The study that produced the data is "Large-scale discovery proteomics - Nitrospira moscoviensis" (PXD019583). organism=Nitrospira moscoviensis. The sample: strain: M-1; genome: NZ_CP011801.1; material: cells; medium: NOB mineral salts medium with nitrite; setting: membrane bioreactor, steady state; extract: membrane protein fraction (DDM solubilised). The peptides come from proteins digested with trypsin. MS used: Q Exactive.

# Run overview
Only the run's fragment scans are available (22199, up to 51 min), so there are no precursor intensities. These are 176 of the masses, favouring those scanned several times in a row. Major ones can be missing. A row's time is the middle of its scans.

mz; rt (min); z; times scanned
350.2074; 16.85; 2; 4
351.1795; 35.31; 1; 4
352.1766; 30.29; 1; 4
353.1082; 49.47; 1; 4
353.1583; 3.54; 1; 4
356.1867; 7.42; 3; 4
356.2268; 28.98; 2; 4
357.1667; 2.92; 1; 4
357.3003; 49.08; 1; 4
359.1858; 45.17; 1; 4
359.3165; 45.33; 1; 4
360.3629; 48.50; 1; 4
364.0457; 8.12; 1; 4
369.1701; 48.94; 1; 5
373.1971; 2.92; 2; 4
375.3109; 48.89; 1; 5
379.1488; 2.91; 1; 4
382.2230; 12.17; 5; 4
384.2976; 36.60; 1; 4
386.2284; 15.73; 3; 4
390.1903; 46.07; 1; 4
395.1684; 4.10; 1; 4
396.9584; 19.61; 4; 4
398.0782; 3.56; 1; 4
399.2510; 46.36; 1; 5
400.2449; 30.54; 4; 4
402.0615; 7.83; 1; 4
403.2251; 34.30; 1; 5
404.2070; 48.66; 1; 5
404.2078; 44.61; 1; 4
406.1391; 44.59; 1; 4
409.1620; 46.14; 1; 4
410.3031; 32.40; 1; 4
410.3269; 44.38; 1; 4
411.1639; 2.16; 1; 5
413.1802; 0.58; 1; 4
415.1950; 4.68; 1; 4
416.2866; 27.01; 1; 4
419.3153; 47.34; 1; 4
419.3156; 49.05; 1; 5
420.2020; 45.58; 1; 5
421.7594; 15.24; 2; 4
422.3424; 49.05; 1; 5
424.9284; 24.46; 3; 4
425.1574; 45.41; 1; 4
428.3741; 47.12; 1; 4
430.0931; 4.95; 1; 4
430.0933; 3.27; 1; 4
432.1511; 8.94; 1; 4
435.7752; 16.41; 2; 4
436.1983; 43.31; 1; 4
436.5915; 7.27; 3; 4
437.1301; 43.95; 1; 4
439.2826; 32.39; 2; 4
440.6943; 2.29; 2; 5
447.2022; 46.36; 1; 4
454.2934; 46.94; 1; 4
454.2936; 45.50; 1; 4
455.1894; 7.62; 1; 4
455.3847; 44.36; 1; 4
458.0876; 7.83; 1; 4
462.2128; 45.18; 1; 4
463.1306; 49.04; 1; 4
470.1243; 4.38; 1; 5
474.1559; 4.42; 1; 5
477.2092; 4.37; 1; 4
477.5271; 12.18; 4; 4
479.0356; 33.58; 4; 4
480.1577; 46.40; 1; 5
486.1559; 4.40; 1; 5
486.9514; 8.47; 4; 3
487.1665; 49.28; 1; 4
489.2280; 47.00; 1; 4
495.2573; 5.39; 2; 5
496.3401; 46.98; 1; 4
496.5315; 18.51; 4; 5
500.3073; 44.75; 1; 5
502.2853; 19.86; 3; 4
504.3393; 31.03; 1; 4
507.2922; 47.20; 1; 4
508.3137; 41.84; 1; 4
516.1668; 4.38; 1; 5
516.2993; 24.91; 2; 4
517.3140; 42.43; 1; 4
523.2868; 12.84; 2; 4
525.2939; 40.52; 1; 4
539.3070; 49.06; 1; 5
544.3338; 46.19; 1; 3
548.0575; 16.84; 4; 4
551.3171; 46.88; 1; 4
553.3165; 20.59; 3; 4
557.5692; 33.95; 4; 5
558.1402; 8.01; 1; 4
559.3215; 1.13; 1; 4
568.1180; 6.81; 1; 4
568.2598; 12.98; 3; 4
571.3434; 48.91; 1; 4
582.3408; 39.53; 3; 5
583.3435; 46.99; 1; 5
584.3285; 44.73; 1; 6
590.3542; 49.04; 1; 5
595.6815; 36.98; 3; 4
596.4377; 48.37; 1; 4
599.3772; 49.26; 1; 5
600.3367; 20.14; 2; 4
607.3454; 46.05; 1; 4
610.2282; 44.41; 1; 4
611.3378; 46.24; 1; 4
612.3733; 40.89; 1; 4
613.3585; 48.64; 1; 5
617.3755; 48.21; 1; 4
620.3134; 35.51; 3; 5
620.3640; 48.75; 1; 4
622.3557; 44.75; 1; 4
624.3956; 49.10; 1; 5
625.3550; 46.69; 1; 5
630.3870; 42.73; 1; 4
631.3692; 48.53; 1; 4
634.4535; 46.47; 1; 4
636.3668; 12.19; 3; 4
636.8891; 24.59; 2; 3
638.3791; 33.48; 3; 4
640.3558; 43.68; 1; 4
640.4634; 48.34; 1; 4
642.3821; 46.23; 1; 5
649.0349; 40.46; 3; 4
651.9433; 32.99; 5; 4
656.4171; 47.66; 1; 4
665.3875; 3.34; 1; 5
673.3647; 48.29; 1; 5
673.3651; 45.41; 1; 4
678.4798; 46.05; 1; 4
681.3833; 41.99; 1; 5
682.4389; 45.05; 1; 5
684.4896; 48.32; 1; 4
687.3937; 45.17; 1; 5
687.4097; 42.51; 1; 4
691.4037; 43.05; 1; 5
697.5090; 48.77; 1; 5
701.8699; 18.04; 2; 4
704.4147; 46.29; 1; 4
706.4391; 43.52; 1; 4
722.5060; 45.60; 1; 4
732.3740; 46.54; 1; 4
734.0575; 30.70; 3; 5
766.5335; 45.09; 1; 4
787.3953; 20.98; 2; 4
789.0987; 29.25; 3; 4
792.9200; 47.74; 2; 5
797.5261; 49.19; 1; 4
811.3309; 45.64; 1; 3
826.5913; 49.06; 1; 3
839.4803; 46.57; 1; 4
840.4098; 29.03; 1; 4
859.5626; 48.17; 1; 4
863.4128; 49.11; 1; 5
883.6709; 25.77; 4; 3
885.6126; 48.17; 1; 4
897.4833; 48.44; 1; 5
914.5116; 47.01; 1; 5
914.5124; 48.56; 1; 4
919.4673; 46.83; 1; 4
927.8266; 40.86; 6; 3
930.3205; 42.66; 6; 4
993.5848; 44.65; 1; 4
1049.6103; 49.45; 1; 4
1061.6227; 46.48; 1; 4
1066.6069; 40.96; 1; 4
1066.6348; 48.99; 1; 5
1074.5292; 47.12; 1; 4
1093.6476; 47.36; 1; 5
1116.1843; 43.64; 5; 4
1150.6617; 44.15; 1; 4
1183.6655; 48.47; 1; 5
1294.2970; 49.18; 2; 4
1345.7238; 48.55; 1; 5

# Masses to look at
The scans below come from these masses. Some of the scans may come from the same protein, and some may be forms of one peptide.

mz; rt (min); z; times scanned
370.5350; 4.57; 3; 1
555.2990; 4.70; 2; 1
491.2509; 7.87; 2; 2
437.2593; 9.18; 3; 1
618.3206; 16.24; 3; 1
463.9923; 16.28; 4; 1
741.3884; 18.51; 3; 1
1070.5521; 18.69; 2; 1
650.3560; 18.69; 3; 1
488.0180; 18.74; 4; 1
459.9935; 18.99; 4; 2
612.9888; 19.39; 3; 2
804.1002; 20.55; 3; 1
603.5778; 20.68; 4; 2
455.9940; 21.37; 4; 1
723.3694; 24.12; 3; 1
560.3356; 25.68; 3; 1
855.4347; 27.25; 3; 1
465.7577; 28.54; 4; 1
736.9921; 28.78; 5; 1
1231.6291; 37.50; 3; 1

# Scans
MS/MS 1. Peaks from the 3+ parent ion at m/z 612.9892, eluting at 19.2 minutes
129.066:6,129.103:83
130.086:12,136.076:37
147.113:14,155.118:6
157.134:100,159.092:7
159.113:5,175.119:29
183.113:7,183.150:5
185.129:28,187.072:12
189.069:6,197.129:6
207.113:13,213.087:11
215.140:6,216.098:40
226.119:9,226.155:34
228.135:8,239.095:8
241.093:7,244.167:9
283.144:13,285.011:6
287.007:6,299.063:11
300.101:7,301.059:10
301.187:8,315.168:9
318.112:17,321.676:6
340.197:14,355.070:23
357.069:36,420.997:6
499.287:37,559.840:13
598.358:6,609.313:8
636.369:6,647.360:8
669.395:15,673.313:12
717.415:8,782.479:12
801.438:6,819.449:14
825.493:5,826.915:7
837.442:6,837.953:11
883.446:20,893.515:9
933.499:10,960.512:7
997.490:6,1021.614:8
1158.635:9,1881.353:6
Peak identities:
- 129.103: y1-H2O
- 130.086: y1-NH3
- 147.113: y1
- 157.134: a2
- 185.129: b2
- 300.101: internal EGM-H2O
- 301.187: y3-CH4SO
- 318.112: internal EGM
- 340.197: internal PKN
- 609.313: y6-CH4SO
- 673.313: y6
- 819.449: y8-CH4SO
- 826.915: y15++
- 883.446: y8
- 997.490: y9
- 1158.635: y11-CH4SO
What it could be: {"AIEGMLPKNPLGNHM(ox)AK": "fairly confident"}
Protein: Large ribosomal subunit protein uL13 (rplM, A0A0K2GC42)

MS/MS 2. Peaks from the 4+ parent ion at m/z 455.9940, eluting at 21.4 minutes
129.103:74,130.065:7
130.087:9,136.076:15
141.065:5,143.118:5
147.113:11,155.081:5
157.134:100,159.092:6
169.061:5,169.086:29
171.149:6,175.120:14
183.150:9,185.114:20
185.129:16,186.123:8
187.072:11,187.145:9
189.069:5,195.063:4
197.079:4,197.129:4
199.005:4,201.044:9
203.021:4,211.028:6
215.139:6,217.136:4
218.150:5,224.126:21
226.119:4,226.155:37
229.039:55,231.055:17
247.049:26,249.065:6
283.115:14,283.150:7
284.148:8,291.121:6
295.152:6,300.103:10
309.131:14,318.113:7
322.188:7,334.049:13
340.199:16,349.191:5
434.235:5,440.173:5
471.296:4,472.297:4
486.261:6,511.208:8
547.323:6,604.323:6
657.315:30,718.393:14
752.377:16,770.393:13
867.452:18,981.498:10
Relative to scan 1, the neutral mass is about 16.00 Da lighter. Recurring here: that scan's b2 and y1. Shifted by that mass: scan 1's y6 to 657.315, y8 to 867.452, y9 to 981.498.
Peak identities:
- 129.103: y1-H2O
- 130.087: y1-NH3
- 147.113: y1
- 157.134: a2
- 185.129: b2
- 218.150: y2
- 300.103: internal EGM-H2O
- 309.131: internal GNH
- 318.113: internal EGM
- 340.199: internal PKN
- 349.191: y3
- 440.173: internal GNHM
- 657.315: y6
- 770.393: y7
- 867.452: y8
- 981.498: y9
What it could be: {"AIEGMLPKNPLGNHMAK": "confident"}
Protein: Large ribosomal subunit protein uL13 (rplM, A0A0K2GC42)

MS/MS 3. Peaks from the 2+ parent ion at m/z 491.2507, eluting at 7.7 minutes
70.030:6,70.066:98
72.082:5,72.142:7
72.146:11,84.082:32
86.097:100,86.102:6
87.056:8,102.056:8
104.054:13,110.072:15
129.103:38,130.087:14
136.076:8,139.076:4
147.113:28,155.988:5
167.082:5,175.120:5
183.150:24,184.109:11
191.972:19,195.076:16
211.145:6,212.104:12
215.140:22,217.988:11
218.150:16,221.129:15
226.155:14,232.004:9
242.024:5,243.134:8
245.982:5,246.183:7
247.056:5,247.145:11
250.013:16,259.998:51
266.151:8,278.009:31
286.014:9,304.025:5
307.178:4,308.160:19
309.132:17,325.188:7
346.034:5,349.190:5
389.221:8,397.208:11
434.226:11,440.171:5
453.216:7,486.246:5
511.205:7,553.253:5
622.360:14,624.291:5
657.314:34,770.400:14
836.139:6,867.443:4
Compared with scan 2, the neutral mass is about 839.46 Da lighter. Recurring here: scan 2's y1, y2, y3, y6, y7 and y8.
Peak identities:
- 70.066: immonium P
- 84.082: immonium K-NH3
- 86.097: immonium L/I
- 87.056: a1
- 104.054: immonium M
- 110.072: immonium H
- 129.103: y1-H2O
- 130.087: y1-NH3
- 147.113: y1
- 183.150: internal PL-CO
- 184.109: a2
- 195.076: b2-NH3
- 211.145: internal PL
- 212.104: b2
- 218.150: y2
- 307.178: b3-H2O
- 308.160: b3-NH3
- 309.132: internal GNH
- 325.188: b3
- 349.190: y3
- 434.226: y8++
- 440.171: internal GNHM
- 486.246: y4
- 657.314: y6
- 770.400: y7
- 867.443: y8
What it could be: {"NPLGNHMAK": "confident"}
Protein: Large ribosomal subunit protein uL13 (rplM, A0A0K2GC42)

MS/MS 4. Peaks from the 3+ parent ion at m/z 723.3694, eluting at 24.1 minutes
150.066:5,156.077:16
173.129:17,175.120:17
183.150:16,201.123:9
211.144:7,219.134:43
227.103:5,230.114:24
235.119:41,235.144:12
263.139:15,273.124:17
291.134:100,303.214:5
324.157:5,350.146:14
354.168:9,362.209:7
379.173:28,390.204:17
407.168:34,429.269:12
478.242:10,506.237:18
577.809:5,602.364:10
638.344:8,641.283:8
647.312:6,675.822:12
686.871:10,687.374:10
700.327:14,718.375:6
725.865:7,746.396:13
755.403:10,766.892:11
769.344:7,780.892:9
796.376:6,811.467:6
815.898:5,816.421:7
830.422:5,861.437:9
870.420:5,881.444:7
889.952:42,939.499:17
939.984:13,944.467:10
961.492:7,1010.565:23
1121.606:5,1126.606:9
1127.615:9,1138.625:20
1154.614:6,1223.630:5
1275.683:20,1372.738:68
Peak identities:
- 183.150: internal PI-CO
- 201.123: y2-H2O
- 211.144: internal PI
- 219.134: y2
- 227.103: internal PE
- 235.119: internal HP
- 263.139: a2
- 273.124: b2-H2O
- 291.134: b2
- 324.157: internal PEP
- 350.146: internal PDH
- 362.209: a3
- 390.204: b3
- 407.168: internal GPDH
- 429.269: y4
- 638.344: y11++
- 686.871: y12++
- 687.374: y12++ iso1
- 718.375: internal PHQAQR
- 746.396: y13-H2O++
- 755.403: y13++
- 811.467: y7
- 861.437: y15++
- 870.420: b15++
- 881.444: y16-NH3++
- 889.952: y16++
- 1010.565: y9
- 1121.606: y10-NH3
- 1138.625: y10
- 1275.683: y11
- 1372.738: y12
What it could be: {"(fo)-VYVGPDHPHQAQRPEPISL": "leaning"}
Protein: Large ribosomal subunit protein uL13 (rplM, A0A0K2GC42), if the peptide is right

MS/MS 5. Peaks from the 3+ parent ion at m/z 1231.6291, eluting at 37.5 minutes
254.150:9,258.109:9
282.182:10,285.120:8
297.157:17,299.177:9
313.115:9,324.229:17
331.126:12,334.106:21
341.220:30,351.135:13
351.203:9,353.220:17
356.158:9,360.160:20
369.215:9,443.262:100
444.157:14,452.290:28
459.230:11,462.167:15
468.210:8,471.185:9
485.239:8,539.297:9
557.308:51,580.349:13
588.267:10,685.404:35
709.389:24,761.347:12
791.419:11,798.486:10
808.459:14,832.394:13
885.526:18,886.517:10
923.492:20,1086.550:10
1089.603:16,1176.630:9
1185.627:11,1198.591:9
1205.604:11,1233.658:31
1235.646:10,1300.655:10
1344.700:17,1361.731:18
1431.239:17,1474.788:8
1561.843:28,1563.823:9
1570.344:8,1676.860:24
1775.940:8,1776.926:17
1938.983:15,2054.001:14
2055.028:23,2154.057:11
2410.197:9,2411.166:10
Peak identities:
- 258.109: internal GAE
- 282.182: internal APL
- 297.157: internal PQA
- 313.115: internal DSQ-H2O
- 324.229: internal PLL
- 331.126: internal DSQ
- 334.106: internal MDS
- 360.160: internal IMD
- 369.215: internal SAPL
- 443.262: y4
- 452.290: internal PLLQ
- 459.230: b4
- 462.167: internal MDSQ
- 557.308: y5
- 580.349: internal PLLQGA
- 685.404: y6
- 761.347: b7
- 798.486: y7
- 832.394: b8
- 885.526: y8
- 1089.603: y10
- 1176.630: y11
- 1205.604: y23++
- 1233.658: y12
- 1344.700: y13-NH3
- 1361.731: y13
- 1431.239: y27++
- 1474.788: y14
- 1561.843: y15
- 1676.860: y16
- 1775.940: y17
- 1938.983: y18
- 2054.001: y19
- 2410.197: y23
What it could be: {"VIMDSQSAPLLQGAEVDYVDSLQGSGFSIKNPQAK": "confident"}
Protein: Iron-sulfur cluster insertion protein ErpA 2 (erpA, A0A0K2GHP6)

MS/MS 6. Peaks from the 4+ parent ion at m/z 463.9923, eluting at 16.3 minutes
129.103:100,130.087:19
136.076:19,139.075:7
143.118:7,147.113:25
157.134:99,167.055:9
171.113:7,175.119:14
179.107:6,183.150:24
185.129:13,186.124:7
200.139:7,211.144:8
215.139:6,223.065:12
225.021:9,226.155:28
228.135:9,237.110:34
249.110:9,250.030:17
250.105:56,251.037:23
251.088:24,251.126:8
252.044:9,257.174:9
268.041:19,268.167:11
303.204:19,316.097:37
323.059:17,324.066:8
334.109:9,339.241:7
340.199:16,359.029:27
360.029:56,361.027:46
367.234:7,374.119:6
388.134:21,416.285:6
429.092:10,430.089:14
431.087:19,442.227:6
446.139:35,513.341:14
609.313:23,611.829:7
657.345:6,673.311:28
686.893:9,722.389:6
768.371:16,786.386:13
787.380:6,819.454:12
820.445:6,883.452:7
Compared with scan 1, the neutral mass is about 15.99 Da heavier. Recurring here: scan 1's b2, y1, y6 and y8.
Peak identities:
- 129.103: y1-H2O
- 130.087: y1-NH3
- 147.113: y1
- 157.134: a2
- 185.129: b2
- 200.139: y2-H2O
- 442.227: y8++
- 609.313: y6-CH4SO
- 611.829: y11++
- 673.311: y6
- 786.386: y7
- 819.454: y8-CH4SO
- 883.452: y8
What it could be: {"AIEGM(ox)LPKNPLGNHM(ox)AK": "fairly confident"}
Protein: Large ribosomal subunit protein uL13 (rplM, A0A0K2GC42)

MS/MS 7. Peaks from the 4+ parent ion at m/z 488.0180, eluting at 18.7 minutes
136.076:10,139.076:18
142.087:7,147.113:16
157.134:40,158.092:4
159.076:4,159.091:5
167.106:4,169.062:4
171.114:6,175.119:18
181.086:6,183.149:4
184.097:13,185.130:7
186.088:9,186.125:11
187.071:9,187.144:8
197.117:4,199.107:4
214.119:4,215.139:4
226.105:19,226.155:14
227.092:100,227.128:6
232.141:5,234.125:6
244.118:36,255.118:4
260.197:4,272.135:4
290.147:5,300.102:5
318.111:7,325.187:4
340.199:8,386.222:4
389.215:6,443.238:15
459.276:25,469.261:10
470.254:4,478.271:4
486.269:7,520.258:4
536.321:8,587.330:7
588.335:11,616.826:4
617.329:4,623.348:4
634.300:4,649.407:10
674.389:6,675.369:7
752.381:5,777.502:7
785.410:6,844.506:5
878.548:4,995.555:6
Compared with scan 2, the neutral mass is about 128.10 Da heavier. Recurring here: that scan's b2 and y1. Moved by the same mass: that scan's y6 to 785.410 (y7 here), y8 to 995.555 (y9 here).
Peak identities:
- 147.113: y1
- 157.134: a2
- 185.130: b2
- 459.276: y4-H2O
- 470.254: y17++++
- 785.410: y7
- 995.555: y9
What it could be: {"AIEGMLPKNPLGNHMAKK": "tentative"}
Protein: Large ribosomal subunit protein uL13 (rplM, A0A0K2GC42), if the peptide is right

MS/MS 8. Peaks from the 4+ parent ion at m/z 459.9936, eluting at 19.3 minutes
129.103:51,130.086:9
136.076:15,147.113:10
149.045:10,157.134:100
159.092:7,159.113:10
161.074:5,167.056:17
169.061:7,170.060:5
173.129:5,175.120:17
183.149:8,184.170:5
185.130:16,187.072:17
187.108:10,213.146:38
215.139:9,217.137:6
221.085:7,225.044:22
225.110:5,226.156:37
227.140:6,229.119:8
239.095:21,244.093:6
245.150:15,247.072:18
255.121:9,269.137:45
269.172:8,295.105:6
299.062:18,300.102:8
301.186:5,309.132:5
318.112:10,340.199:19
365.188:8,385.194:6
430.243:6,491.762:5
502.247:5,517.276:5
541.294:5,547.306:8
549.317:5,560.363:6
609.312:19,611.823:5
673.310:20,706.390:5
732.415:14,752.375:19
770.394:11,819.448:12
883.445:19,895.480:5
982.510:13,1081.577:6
Same neutral mass as scan 1, at another charge and at about the same time. Recurring here: scan 1's b2, y1, y6 and y8.
Peak identities:
- 129.103: y1-H2O
- 130.086: y1-NH3
- 147.113: y1
- 157.134: a2
- 185.130: b2
- 225.110: y6+++
- 300.102: internal EGM-H2O
- 301.186: y3-CH4SO
- 309.132: internal GNH
- 318.112: internal EGM
- 340.199: internal PKN
- 365.188: y3
- 385.194: y7-NH3++
- 502.247: y4
- 517.276: b10-H2O++
- 609.312: y6-CH4SO
- 611.823: y11++
- 673.310: y6
- 819.448: y8-CH4SO
- 883.445: y8
What it could be: {"AIEGMLPKNPLGNHM(ox)AK": "fairly confident"}
Protein: Large ribosomal subunit protein uL13 (rplM, A0A0K2GC42)

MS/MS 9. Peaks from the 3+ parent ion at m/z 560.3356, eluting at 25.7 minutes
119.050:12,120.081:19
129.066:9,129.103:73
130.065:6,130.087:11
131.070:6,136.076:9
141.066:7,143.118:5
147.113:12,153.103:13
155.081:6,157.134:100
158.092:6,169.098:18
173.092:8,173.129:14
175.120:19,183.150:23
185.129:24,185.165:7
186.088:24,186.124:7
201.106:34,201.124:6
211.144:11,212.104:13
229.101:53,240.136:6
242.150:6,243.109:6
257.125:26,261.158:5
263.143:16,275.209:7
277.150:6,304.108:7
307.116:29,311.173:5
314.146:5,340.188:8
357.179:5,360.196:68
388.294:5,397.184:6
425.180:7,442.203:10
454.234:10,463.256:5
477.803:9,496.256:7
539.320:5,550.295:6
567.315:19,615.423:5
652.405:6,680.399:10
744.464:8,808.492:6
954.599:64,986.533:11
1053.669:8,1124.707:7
Peak identities:
- 129.103: y1-H2O
- 130.087: y1-NH3
- 147.113: y1
- 157.134: a2
- 185.129: b2
- 186.088: internal GGA
- 242.150: b3
- 243.109: internal GGAG
- 257.125: internal AGQ
- 275.209: y2
- 314.146: internal GAGQ
- 340.188: internal PIE
- 357.179: internal IEN
- 388.294: y3
- 454.234: internal PIEN
- 477.803: y8++
- 567.315: internal PIENL
- 615.423: y5
- 680.399: internal PIENLL
- 744.464: y6
- 954.599: y8
- 1053.669: y9
- 1124.707: y10
What it could be: {"ALGGAGQAVPIENLLKK": "confident"}
Protein: Iron-sulfur cluster carrier protein (mrp, A0A0K2GD16)

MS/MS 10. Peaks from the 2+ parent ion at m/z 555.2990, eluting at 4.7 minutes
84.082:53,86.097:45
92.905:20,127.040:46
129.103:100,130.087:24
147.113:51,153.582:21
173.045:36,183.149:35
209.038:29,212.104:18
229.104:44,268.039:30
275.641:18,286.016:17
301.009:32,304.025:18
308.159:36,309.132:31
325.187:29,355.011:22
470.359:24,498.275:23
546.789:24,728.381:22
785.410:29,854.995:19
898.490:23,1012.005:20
Compared with scan 3, this peptide measures about 128.10 Da heavier. Recurring here: that scan's b2, b3 and y1. Moved by the same mass, divided by the ion's charge: that scan's y6 to 785.410 (y7 here), y7 to 898.490 (y8 here), y8++ to 498.275 (y9++ here).
Peak identities:
- 84.082: immonium K-NH3
- 86.097: immonium L/I
- 129.103: y1-H2O
- 130.087: y1-NH3
- 147.113: y1
- 212.104: b2
- 308.159: b3-NH3
- 309.132: internal GNH
- 325.187: b3
- 498.275: y9++
- 546.789: prec-NH3++
- 728.381: y6
- 785.410: y7
- 898.490: y8
What it could be: {"NPLGNHMAKK": "confident"}
Protein: Large ribosomal subunit protein uL13 (rplM, A0A0K2GC42)

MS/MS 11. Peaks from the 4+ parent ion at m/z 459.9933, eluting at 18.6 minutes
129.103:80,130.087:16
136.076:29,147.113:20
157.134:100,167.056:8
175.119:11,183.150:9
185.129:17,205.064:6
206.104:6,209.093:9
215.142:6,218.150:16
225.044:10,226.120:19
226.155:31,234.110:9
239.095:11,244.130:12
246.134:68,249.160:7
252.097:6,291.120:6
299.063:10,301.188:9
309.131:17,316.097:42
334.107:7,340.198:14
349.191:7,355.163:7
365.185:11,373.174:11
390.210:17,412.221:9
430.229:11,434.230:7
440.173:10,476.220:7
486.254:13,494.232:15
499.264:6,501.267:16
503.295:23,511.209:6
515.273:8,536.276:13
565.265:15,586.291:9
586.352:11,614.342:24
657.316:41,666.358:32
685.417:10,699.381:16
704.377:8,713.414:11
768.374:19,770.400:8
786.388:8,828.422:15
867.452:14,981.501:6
Relative to scan 6, the neutral mass is about 16.00 Da lighter. Recurring here: that scan's b2 and y1. Shifted by that mass, divided by the ion's charge: scan 6's y6 to 657.316, y7 to 770.400, y8 to 867.452, y8++ to 434.230.
Peak identities:
- 129.103: y1-H2O
- 130.087: y1-NH3
- 147.113: y1
- 157.134: a2
- 185.129: b2
- 218.150: y2
- 309.131: internal GNH
- 316.097: internal EGM(ox)-H2O
- 334.107: internal EGM(ox)
- 340.198: internal PKN
- 349.191: y3
- 434.230: y8++
- 440.173: internal GNHM
- 486.254: y4
- 657.316: y6
- 770.400: y7
- 867.452: y8
- 981.501: y9
What it could be: {"AIEGM(ox)LPKNPLGNHMAK": "confident"}
Protein: Large ribosomal subunit protein uL13 (rplM, A0A0K2GC42)
Probably co-isolated: DKELSGLRGDLSAEM(ox)AK [z=4] - b2 244.130, y3 365.185, b3 373.174, y4 494.232, y5 565.265

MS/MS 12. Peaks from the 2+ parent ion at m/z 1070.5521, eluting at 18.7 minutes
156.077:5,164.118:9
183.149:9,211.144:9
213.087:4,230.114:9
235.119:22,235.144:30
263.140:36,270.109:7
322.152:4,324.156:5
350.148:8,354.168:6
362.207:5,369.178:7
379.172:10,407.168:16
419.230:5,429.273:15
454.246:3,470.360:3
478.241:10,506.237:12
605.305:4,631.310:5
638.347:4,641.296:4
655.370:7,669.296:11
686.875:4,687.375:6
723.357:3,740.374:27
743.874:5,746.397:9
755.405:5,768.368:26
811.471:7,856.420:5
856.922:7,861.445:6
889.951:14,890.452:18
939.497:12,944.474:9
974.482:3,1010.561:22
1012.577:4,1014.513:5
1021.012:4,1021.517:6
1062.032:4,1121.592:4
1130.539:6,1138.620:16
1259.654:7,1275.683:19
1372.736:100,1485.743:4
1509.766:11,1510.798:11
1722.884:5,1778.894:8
Peak identities:
- 183.149: internal PI-CO
- 211.144: internal PI
- 213.087: internal PD
- 235.119: internal HP
- 235.144: a2
- 263.140: b2
- 270.109: internal GPD
- 324.156: internal PEP
- 350.148: internal PDH
- 362.207: b3
- 369.178: internal VGPD
- 407.168: internal GPDH
- 419.230: b4
- 429.273: y4
- 631.310: b6
- 638.347: y11++
- 655.370: y6
- 686.875: y12++
- 687.375: y12++ iso1
- 740.374: a7
- 746.397: y13-H2O++
- 755.405: y13++
- 768.368: b7
- 811.471: y7
- 856.420: b15++
- 856.922: b15++ iso1
- 861.445: y15++
- 889.951: y16++
- 890.452: y16++ iso1
- 939.497: y17++
- 1010.561: y9
- 1021.012: y18++
- 1021.517: y18++ iso1
- 1062.032: prec-NH3++
- 1121.592: y10-NH3
- 1130.539: b10
- 1138.620: y10
- 1275.683: y11
- 1372.736: y12
- 1485.743: b13
- 1778.894: y16
What it could be: {"VYVGPDHPHQAQRPEPISL": "confident"}
Protein: Large ribosomal subunit protein uL13 (rplM, A0A0K2GC42)

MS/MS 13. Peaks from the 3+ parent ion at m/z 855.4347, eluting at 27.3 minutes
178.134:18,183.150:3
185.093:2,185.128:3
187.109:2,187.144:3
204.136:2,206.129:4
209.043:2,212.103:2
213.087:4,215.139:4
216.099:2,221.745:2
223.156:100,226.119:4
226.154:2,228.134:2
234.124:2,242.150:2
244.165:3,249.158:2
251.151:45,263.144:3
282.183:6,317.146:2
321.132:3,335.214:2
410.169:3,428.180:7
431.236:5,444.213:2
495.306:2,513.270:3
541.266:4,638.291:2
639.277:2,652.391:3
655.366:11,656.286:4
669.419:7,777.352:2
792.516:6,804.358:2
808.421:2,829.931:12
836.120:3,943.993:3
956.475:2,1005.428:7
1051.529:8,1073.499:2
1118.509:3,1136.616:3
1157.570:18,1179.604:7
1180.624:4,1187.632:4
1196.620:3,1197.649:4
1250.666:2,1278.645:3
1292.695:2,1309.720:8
Peak identities:
- 185.093: internal PD-CO
- 213.087: internal PD
- 216.099: internal SQ
- 223.156: a2
- 226.119: internal PQ
- 242.150: internal QI
- 251.151: b2
- 335.214: y5++
- 428.180: internal PDSQ
- 444.213: internal DSQI
- 495.306: internal PQLR
- 541.266: internal PDSQI
- 652.391: y5-NH3
- 655.366: y11++
- 656.286: internal PDSQID
- 669.419: y5
- 829.931: y14++
- 943.993: y16++
- 1051.529: y18++
- 1157.570: y20++
- 1179.604: y10-NH3
- 1292.695: y11-NH3
- 1309.720: y11
What it could be: {"HIPDSQIDFSDIPEATEPQLRR": "fairly confident"}
Protein: Uncharacterized protein (NITMOv2_0933, A0A0K2G9U7)

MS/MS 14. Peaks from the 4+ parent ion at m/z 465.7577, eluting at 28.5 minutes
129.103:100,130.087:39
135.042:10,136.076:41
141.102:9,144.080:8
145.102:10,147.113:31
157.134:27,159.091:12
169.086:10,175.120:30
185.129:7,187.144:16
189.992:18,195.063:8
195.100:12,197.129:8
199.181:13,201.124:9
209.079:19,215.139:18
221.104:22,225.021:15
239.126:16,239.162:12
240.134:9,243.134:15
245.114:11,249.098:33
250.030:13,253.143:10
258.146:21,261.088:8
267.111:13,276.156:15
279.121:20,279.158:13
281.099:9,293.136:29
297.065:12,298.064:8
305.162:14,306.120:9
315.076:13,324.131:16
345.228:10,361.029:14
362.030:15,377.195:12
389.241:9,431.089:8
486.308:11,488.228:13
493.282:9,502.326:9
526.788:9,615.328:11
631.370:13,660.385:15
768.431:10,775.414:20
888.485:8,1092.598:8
Peak identities:
- 129.103: y1-H2O
- 130.087: y1-NH3
- 136.076: immonium Y
- 147.113: y1
- 221.104: a2
- 249.098: b2
- 258.146: y2-H2O
- 276.156: y2
- 377.195: b3
- 389.241: y3
- 493.282: internal LIHE
- 502.326: y4
- 615.328: b10++
- 631.370: y5
- 768.431: y6
- 1092.598: b9
What it could be: {"(pyro)-QHKPYQTLIHELLEK": "confident"}
Protein: Uncharacterized protein (NITMOv2_0933, A0A0K2G9U7)

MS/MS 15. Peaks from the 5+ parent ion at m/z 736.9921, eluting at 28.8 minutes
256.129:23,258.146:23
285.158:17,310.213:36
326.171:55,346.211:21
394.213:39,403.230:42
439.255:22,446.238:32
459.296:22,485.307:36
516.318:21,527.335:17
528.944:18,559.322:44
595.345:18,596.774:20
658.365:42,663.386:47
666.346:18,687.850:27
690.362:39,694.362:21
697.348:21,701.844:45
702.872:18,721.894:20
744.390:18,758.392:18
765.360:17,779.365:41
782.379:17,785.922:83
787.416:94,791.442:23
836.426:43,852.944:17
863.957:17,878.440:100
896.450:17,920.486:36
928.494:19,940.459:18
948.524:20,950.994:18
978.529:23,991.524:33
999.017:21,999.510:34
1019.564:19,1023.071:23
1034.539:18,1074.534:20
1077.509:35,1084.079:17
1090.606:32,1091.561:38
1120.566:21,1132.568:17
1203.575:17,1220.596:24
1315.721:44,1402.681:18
Peak identities:
- 256.129: internal PAS
- 258.146: y2-NH3
- 310.213: internal PIV
- 326.171: internal PID
- 346.211: y3
- 439.255: b4
- 459.296: y4
- 595.345: internal PIVVAD
- 658.365: y12++
- 758.392: b15++
- 785.922: y15++
- 928.494: y18++
- 948.524: y8
- 1019.564: y9
- 1074.534: b32+++
- 1090.606: y10
- 1315.721: y12
- 1402.681: y28++
What it could be: {"IPIDPAIRDGGDTGHPIVVADPASPQAAAFRDIAQK isolated at M+1": "fairly confident"}
Protein: Iron-sulfur cluster carrier protein (mrp, A0A0K2GD16)

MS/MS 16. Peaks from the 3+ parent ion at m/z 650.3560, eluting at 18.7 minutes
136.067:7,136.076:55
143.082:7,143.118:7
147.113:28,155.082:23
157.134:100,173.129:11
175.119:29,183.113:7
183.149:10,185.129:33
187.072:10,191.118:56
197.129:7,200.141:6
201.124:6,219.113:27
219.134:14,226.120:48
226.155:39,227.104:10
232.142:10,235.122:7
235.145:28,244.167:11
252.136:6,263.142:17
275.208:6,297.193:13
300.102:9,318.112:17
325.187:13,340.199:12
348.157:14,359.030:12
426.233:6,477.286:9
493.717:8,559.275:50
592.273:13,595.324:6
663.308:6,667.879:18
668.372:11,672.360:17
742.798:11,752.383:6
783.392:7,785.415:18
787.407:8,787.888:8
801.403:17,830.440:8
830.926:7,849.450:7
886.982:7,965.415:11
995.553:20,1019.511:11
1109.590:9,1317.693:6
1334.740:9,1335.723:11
Against scan 2, this peptide measures about 128.10 Da heavier. Recurring here: that scan's b2 and y1. Moved by the same mass: scan 2's y3 to 477.286 (y4 here), y6 to 785.415 (y7 here), y8 to 995.553 (y9 here), y9 to 1109.590 (y10 here).
Peak identities:
- 147.113: y1
- 157.134: a2
- 185.129: b2
- 275.208: y2
- 300.102: internal EGM-H2O
- 318.112: internal EGM
- 325.187: internal NPL
- 340.199: internal PKN
- 477.286: y4
- 667.879: y12++
- 785.415: y7
- 995.553: y9
- 1109.590: y10
- 1317.693: b13-H2O
- 1334.740: y12
- 1335.723: b13
What it could be: {"AIEGMLPKNPLGNHMAKK": "confident"}
Protein: Large ribosomal subunit protein uL13 (rplM, A0A0K2GC42)

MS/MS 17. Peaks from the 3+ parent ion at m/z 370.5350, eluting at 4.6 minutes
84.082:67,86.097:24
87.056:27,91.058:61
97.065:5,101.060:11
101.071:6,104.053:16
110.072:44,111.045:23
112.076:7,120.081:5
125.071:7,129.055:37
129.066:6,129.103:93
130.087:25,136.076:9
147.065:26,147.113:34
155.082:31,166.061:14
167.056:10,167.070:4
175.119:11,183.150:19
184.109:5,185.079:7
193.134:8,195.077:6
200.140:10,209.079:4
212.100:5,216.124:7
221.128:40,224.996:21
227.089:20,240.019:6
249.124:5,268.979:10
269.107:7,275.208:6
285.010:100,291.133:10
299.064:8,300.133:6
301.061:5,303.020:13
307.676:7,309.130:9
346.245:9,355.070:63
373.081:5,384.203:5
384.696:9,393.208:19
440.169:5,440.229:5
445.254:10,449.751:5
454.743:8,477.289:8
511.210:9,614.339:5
Relative to scan 3, the neutral mass is about 128.10 Da heavier. Recurring here: scan 3's b2 and y1. Shifted by that mass: that scan's y2 to 346.245 (y3 here), y3 to 477.289 (y4 here), y4 to 614.339 (y5 here).
Peak identities:
- 84.082: immonium K-NH3
- 86.097: immonium L/I
- 87.056: a1
- 104.053: immonium M
- 110.072: immonium H
- 129.103: y1-H2O
- 130.087: y1-NH3
- 147.113: y1
- 184.109: a2
- 195.077: b2-NH3
- 212.100: b2
- 275.208: y2
- 307.676: y5++
- 309.130: internal GNH
- 346.245: y3
- 384.696: y7-NH3++
- 393.208: y7++
- 440.169: internal GNHM
- 449.751: y8++
- 477.289: y4
- 614.339: y5
What it could be: {"NPLGNHMAKK": "confident"}
Protein: Large ribosomal subunit protein uL13 (rplM, A0A0K2GC42)

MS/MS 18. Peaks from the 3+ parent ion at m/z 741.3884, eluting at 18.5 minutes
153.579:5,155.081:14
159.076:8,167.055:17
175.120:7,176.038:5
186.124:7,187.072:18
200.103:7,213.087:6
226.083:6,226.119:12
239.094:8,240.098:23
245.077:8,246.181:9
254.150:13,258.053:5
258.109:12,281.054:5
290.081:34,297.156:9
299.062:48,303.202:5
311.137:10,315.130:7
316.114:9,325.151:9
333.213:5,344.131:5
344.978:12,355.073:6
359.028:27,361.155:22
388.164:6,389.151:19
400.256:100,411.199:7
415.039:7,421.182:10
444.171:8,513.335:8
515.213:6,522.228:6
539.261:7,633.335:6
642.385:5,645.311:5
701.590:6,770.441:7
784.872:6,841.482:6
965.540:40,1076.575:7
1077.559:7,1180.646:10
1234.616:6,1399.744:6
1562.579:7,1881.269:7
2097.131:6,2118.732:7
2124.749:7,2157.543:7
Peak identities:
- 159.076: a2
- 187.072: b2
- 246.181: y2
- 254.150: internal PGV
- 297.156: internal PQA
- 303.202: y3
- 316.114: b3
- 400.256: y4
- 444.171: b4
- 513.335: y5
- 515.213: b5
What it could be: {"ADEQAQGGPQAQGKETLIPGVK": "fairly confident"}
Protein: Iron-sulfur cluster carrier protein (mrp, A0A0K2GD16)

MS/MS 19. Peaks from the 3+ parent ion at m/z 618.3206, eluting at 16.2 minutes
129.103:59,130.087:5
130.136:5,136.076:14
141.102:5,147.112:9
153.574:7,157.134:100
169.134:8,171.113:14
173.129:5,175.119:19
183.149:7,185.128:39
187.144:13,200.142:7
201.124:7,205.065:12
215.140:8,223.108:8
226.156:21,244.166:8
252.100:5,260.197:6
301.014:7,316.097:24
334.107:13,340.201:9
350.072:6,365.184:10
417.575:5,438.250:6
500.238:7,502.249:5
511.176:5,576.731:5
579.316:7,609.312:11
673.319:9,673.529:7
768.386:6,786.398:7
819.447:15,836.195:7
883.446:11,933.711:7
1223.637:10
Same neutral mass as scan 6, in a different charge state and at about the same time. Shared peaks include that scan's b2, y1, y6, y7 and y8.
Peak identities:
- 129.103: y1-H2O
- 130.087: y1-NH3
- 147.112: y1
- 157.134: a2
- 185.128: b2
- 201.124: y2-NH3
- 316.097: internal EGM(ox)-H2O
- 334.107: internal EGM(ox)
- 365.184: y3
- 438.250: y4-CH4SO
- 502.249: y4
- 609.312: y6-CH4SO
- 673.319: y6
- 786.398: y7
- 819.447: y8-CH4SO
- 883.446: y8
What it could be: {"AIEGM(ox)LPKNPLGNHM(ox)AK": "fairly confident"}
Protein: Large ribosomal subunit protein uL13 (rplM, A0A0K2GC42)

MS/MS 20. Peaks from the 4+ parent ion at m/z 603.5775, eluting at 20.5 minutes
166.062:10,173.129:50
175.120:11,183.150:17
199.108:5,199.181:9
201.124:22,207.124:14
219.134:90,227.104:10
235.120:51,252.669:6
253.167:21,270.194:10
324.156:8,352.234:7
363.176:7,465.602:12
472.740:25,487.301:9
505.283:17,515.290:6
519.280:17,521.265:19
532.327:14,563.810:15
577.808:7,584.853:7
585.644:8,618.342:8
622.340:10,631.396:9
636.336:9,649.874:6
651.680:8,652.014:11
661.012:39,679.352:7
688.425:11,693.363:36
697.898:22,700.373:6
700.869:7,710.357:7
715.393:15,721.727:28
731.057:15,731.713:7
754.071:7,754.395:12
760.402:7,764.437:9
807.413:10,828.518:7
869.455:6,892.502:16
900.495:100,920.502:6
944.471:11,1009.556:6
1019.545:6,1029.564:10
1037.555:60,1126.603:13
Peak identities:
- 199.108: internal PE-CO
- 201.124: y2-H2O
- 207.124: internal HP-CO
- 219.134: y2
- 227.104: internal PE
- 235.120: internal HP
- 253.167: b2-NH3
- 270.194: b2
- 324.156: internal PEP
- 352.234: b3-NH3
- 363.176: internal PHQ
- 515.290: b4-NH3
- 519.280: b9++
- 532.327: b4
- 585.644: b15+++
- 631.396: b5
- 636.336: b11++
- 661.012: b17+++
- 688.425: b6
- 693.363: b18+++
- 700.373: b12++
- 700.869: b12++ iso1
- 731.057: b19+++
- 869.455: b15-NH3++
- 900.495: b8
- 1009.556: a9
- 1019.545: b9-H2O
- 1037.555: b9
What it could be: {"LRVYVGPDHPHQAQRPEPISL isolated at M+2": "fairly confident"}
Protein: Large ribosomal subunit protein uL13 (rplM, A0A0K2GC42)

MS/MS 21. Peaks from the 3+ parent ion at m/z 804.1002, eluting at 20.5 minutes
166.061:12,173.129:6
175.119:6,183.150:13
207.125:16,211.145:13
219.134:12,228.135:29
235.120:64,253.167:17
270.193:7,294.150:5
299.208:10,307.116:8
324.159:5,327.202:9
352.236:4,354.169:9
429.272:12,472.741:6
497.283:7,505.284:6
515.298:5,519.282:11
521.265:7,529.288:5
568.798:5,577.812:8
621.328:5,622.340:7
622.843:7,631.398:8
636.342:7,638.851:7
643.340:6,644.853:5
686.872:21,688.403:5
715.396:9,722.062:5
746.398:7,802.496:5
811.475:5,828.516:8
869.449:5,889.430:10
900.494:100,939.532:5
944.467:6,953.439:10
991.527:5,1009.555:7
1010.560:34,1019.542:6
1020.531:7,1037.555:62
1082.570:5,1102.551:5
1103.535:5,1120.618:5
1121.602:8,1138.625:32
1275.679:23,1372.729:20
Peak identities:
- 183.150: internal PI-CO
- 207.125: internal HP-CO
- 211.145: internal PI
- 219.134: y2
- 235.120: internal HP
- 253.167: b2-NH3
- 270.193: b2
- 324.159: internal PEP
- 352.236: b3-NH3
- 429.272: y4
- 515.298: b4-NH3
- 519.282: b9++
- 631.398: b5
- 636.342: b11++
- 686.872: y12++
- 688.403: b6
- 746.398: y13-H2O++
- 811.475: y7
- 869.449: b15-NH3++
- 900.494: b8
- 939.532: y8
- 1009.555: a9
- 1010.560: y9
- 1019.542: b9-H2O
- 1020.531: b9-NH3
- 1037.555: b9
- 1120.618: y10-H2O
- 1121.602: y10-NH3
- 1138.625: y10
- 1275.679: y11
- 1372.729: y12
What it could be: {"LRVYVGPDHPHQAQRPEPISL isolated at M+1": "confident"}
Protein: Large ribosomal subunit protein uL13 (rplM, A0A0K2GC42)

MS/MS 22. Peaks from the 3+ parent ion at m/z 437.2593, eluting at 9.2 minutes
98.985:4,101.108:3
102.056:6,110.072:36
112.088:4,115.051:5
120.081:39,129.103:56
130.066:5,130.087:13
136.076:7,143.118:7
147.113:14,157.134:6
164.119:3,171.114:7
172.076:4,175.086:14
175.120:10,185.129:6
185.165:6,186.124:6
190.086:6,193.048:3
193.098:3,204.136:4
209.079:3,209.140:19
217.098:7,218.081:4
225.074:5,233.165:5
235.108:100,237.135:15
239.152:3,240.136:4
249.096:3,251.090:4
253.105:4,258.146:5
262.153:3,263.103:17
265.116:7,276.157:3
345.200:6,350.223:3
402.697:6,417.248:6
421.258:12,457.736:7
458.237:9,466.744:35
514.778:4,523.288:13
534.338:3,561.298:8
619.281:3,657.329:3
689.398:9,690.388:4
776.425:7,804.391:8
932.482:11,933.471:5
Peak identities:
- 101.108: immonium K
- 110.072: immonium H
- 129.103: y1-H2O
- 130.087: y1-NH3
- 147.113: y1
- 186.124: y2-H2O
- 204.136: y2
- 209.140: a2
- 237.135: b2
- 345.200: y8++
- 350.223: b3
- 417.248: y5
- 421.258: b4
- 534.338: b5
- 689.398: y8
- 690.388: b7-H2O
- 776.425: y9
What it could be: {"HVIAISSGKGGVGK": "confident"}
Protein: Iron-sulfur cluster carrier protein (mrp, A0A0K2GD16)

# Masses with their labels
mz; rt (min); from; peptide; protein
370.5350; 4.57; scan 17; NPLGNHMAKK; rplM
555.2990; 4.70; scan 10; NPLGNHMAKK; rplM
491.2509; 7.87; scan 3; NPLGNHMAK; rplM
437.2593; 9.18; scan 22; HVIAISSGKGGVGK; mrp
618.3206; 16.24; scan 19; AIEGM(ox)LPKNPLGNHM(ox)AK; rplM
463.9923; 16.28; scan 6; AIEGM(ox)LPKNPLGNHM(ox)AK; rplM
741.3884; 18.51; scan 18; ADEQAQGGPQAQGKETLIPGVK; mrp
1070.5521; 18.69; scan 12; VYVGPDHPHQAQRPEPISL; rplM
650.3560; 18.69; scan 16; AIEGMLPKNPLGNHMAKK; rplM
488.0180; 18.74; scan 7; AIEGMLPKNPLGNHMAKK (uncertain); rplM, if the peptide is right
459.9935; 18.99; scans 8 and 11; AIEGM(ox)LPKNPLGNHMAK; rplM
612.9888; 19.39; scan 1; AIEGMLPKNPLGNHM(ox)AK; rplM
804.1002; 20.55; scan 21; LRVYVGPDHPHQAQRPEPISL isolated at M+1; rplM
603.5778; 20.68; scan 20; LRVYVGPDHPHQAQRPEPISL isolated at M+2; rplM
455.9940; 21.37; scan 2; AIEGMLPKNPLGNHMAK; rplM
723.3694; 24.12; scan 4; (fo)-VYVGPDHPHQAQRPEPISL (uncertain); rplM, if the peptide is right
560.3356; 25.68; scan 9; ALGGAGQAVPIENLLKK; mrp
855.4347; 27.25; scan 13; HIPDSQIDFSDIPEATEPQLRR; Uncharacterized protein (A0A0K2G9U7)
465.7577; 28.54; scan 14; (pyro)-QHKPYQTLIHELLEK; Uncharacterized protein (A0A0K2G9U7)
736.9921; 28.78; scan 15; IPIDPAIRDGGDTGHPIVVADPASPQAAAFRDIAQK isolated at M+1; mrp
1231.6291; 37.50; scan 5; VIMDSQSAPLLQGAEVDYVDSLQGSGFSIKNPQAK; erpA

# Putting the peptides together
- Scans 1, 2, 3, 6, 8, 10, 11, 12, 16, 17, 19, 20 and 21: 6 peptides of Large ribosomal subunit protein uL13 (rplM, A0A0K2GC42). These scans cover residues 104-142 of its 142 residues. Scans 4 and 7 may belong here too.
- Scans 9, 15, 18 and 22: 4 peptides of Iron-sulfur cluster carrier protein (mrp, A0A0K2GD16). These scans cover residues 2-37, 227-262 and 266-282 of its 290 residues.
- Scans 13 and 14: 2 peptides of Uncharacterized protein (NITMOv2_0933, A0A0K2G9U7). These scans cover residues 21-42 and 77-91 of its 97 residues.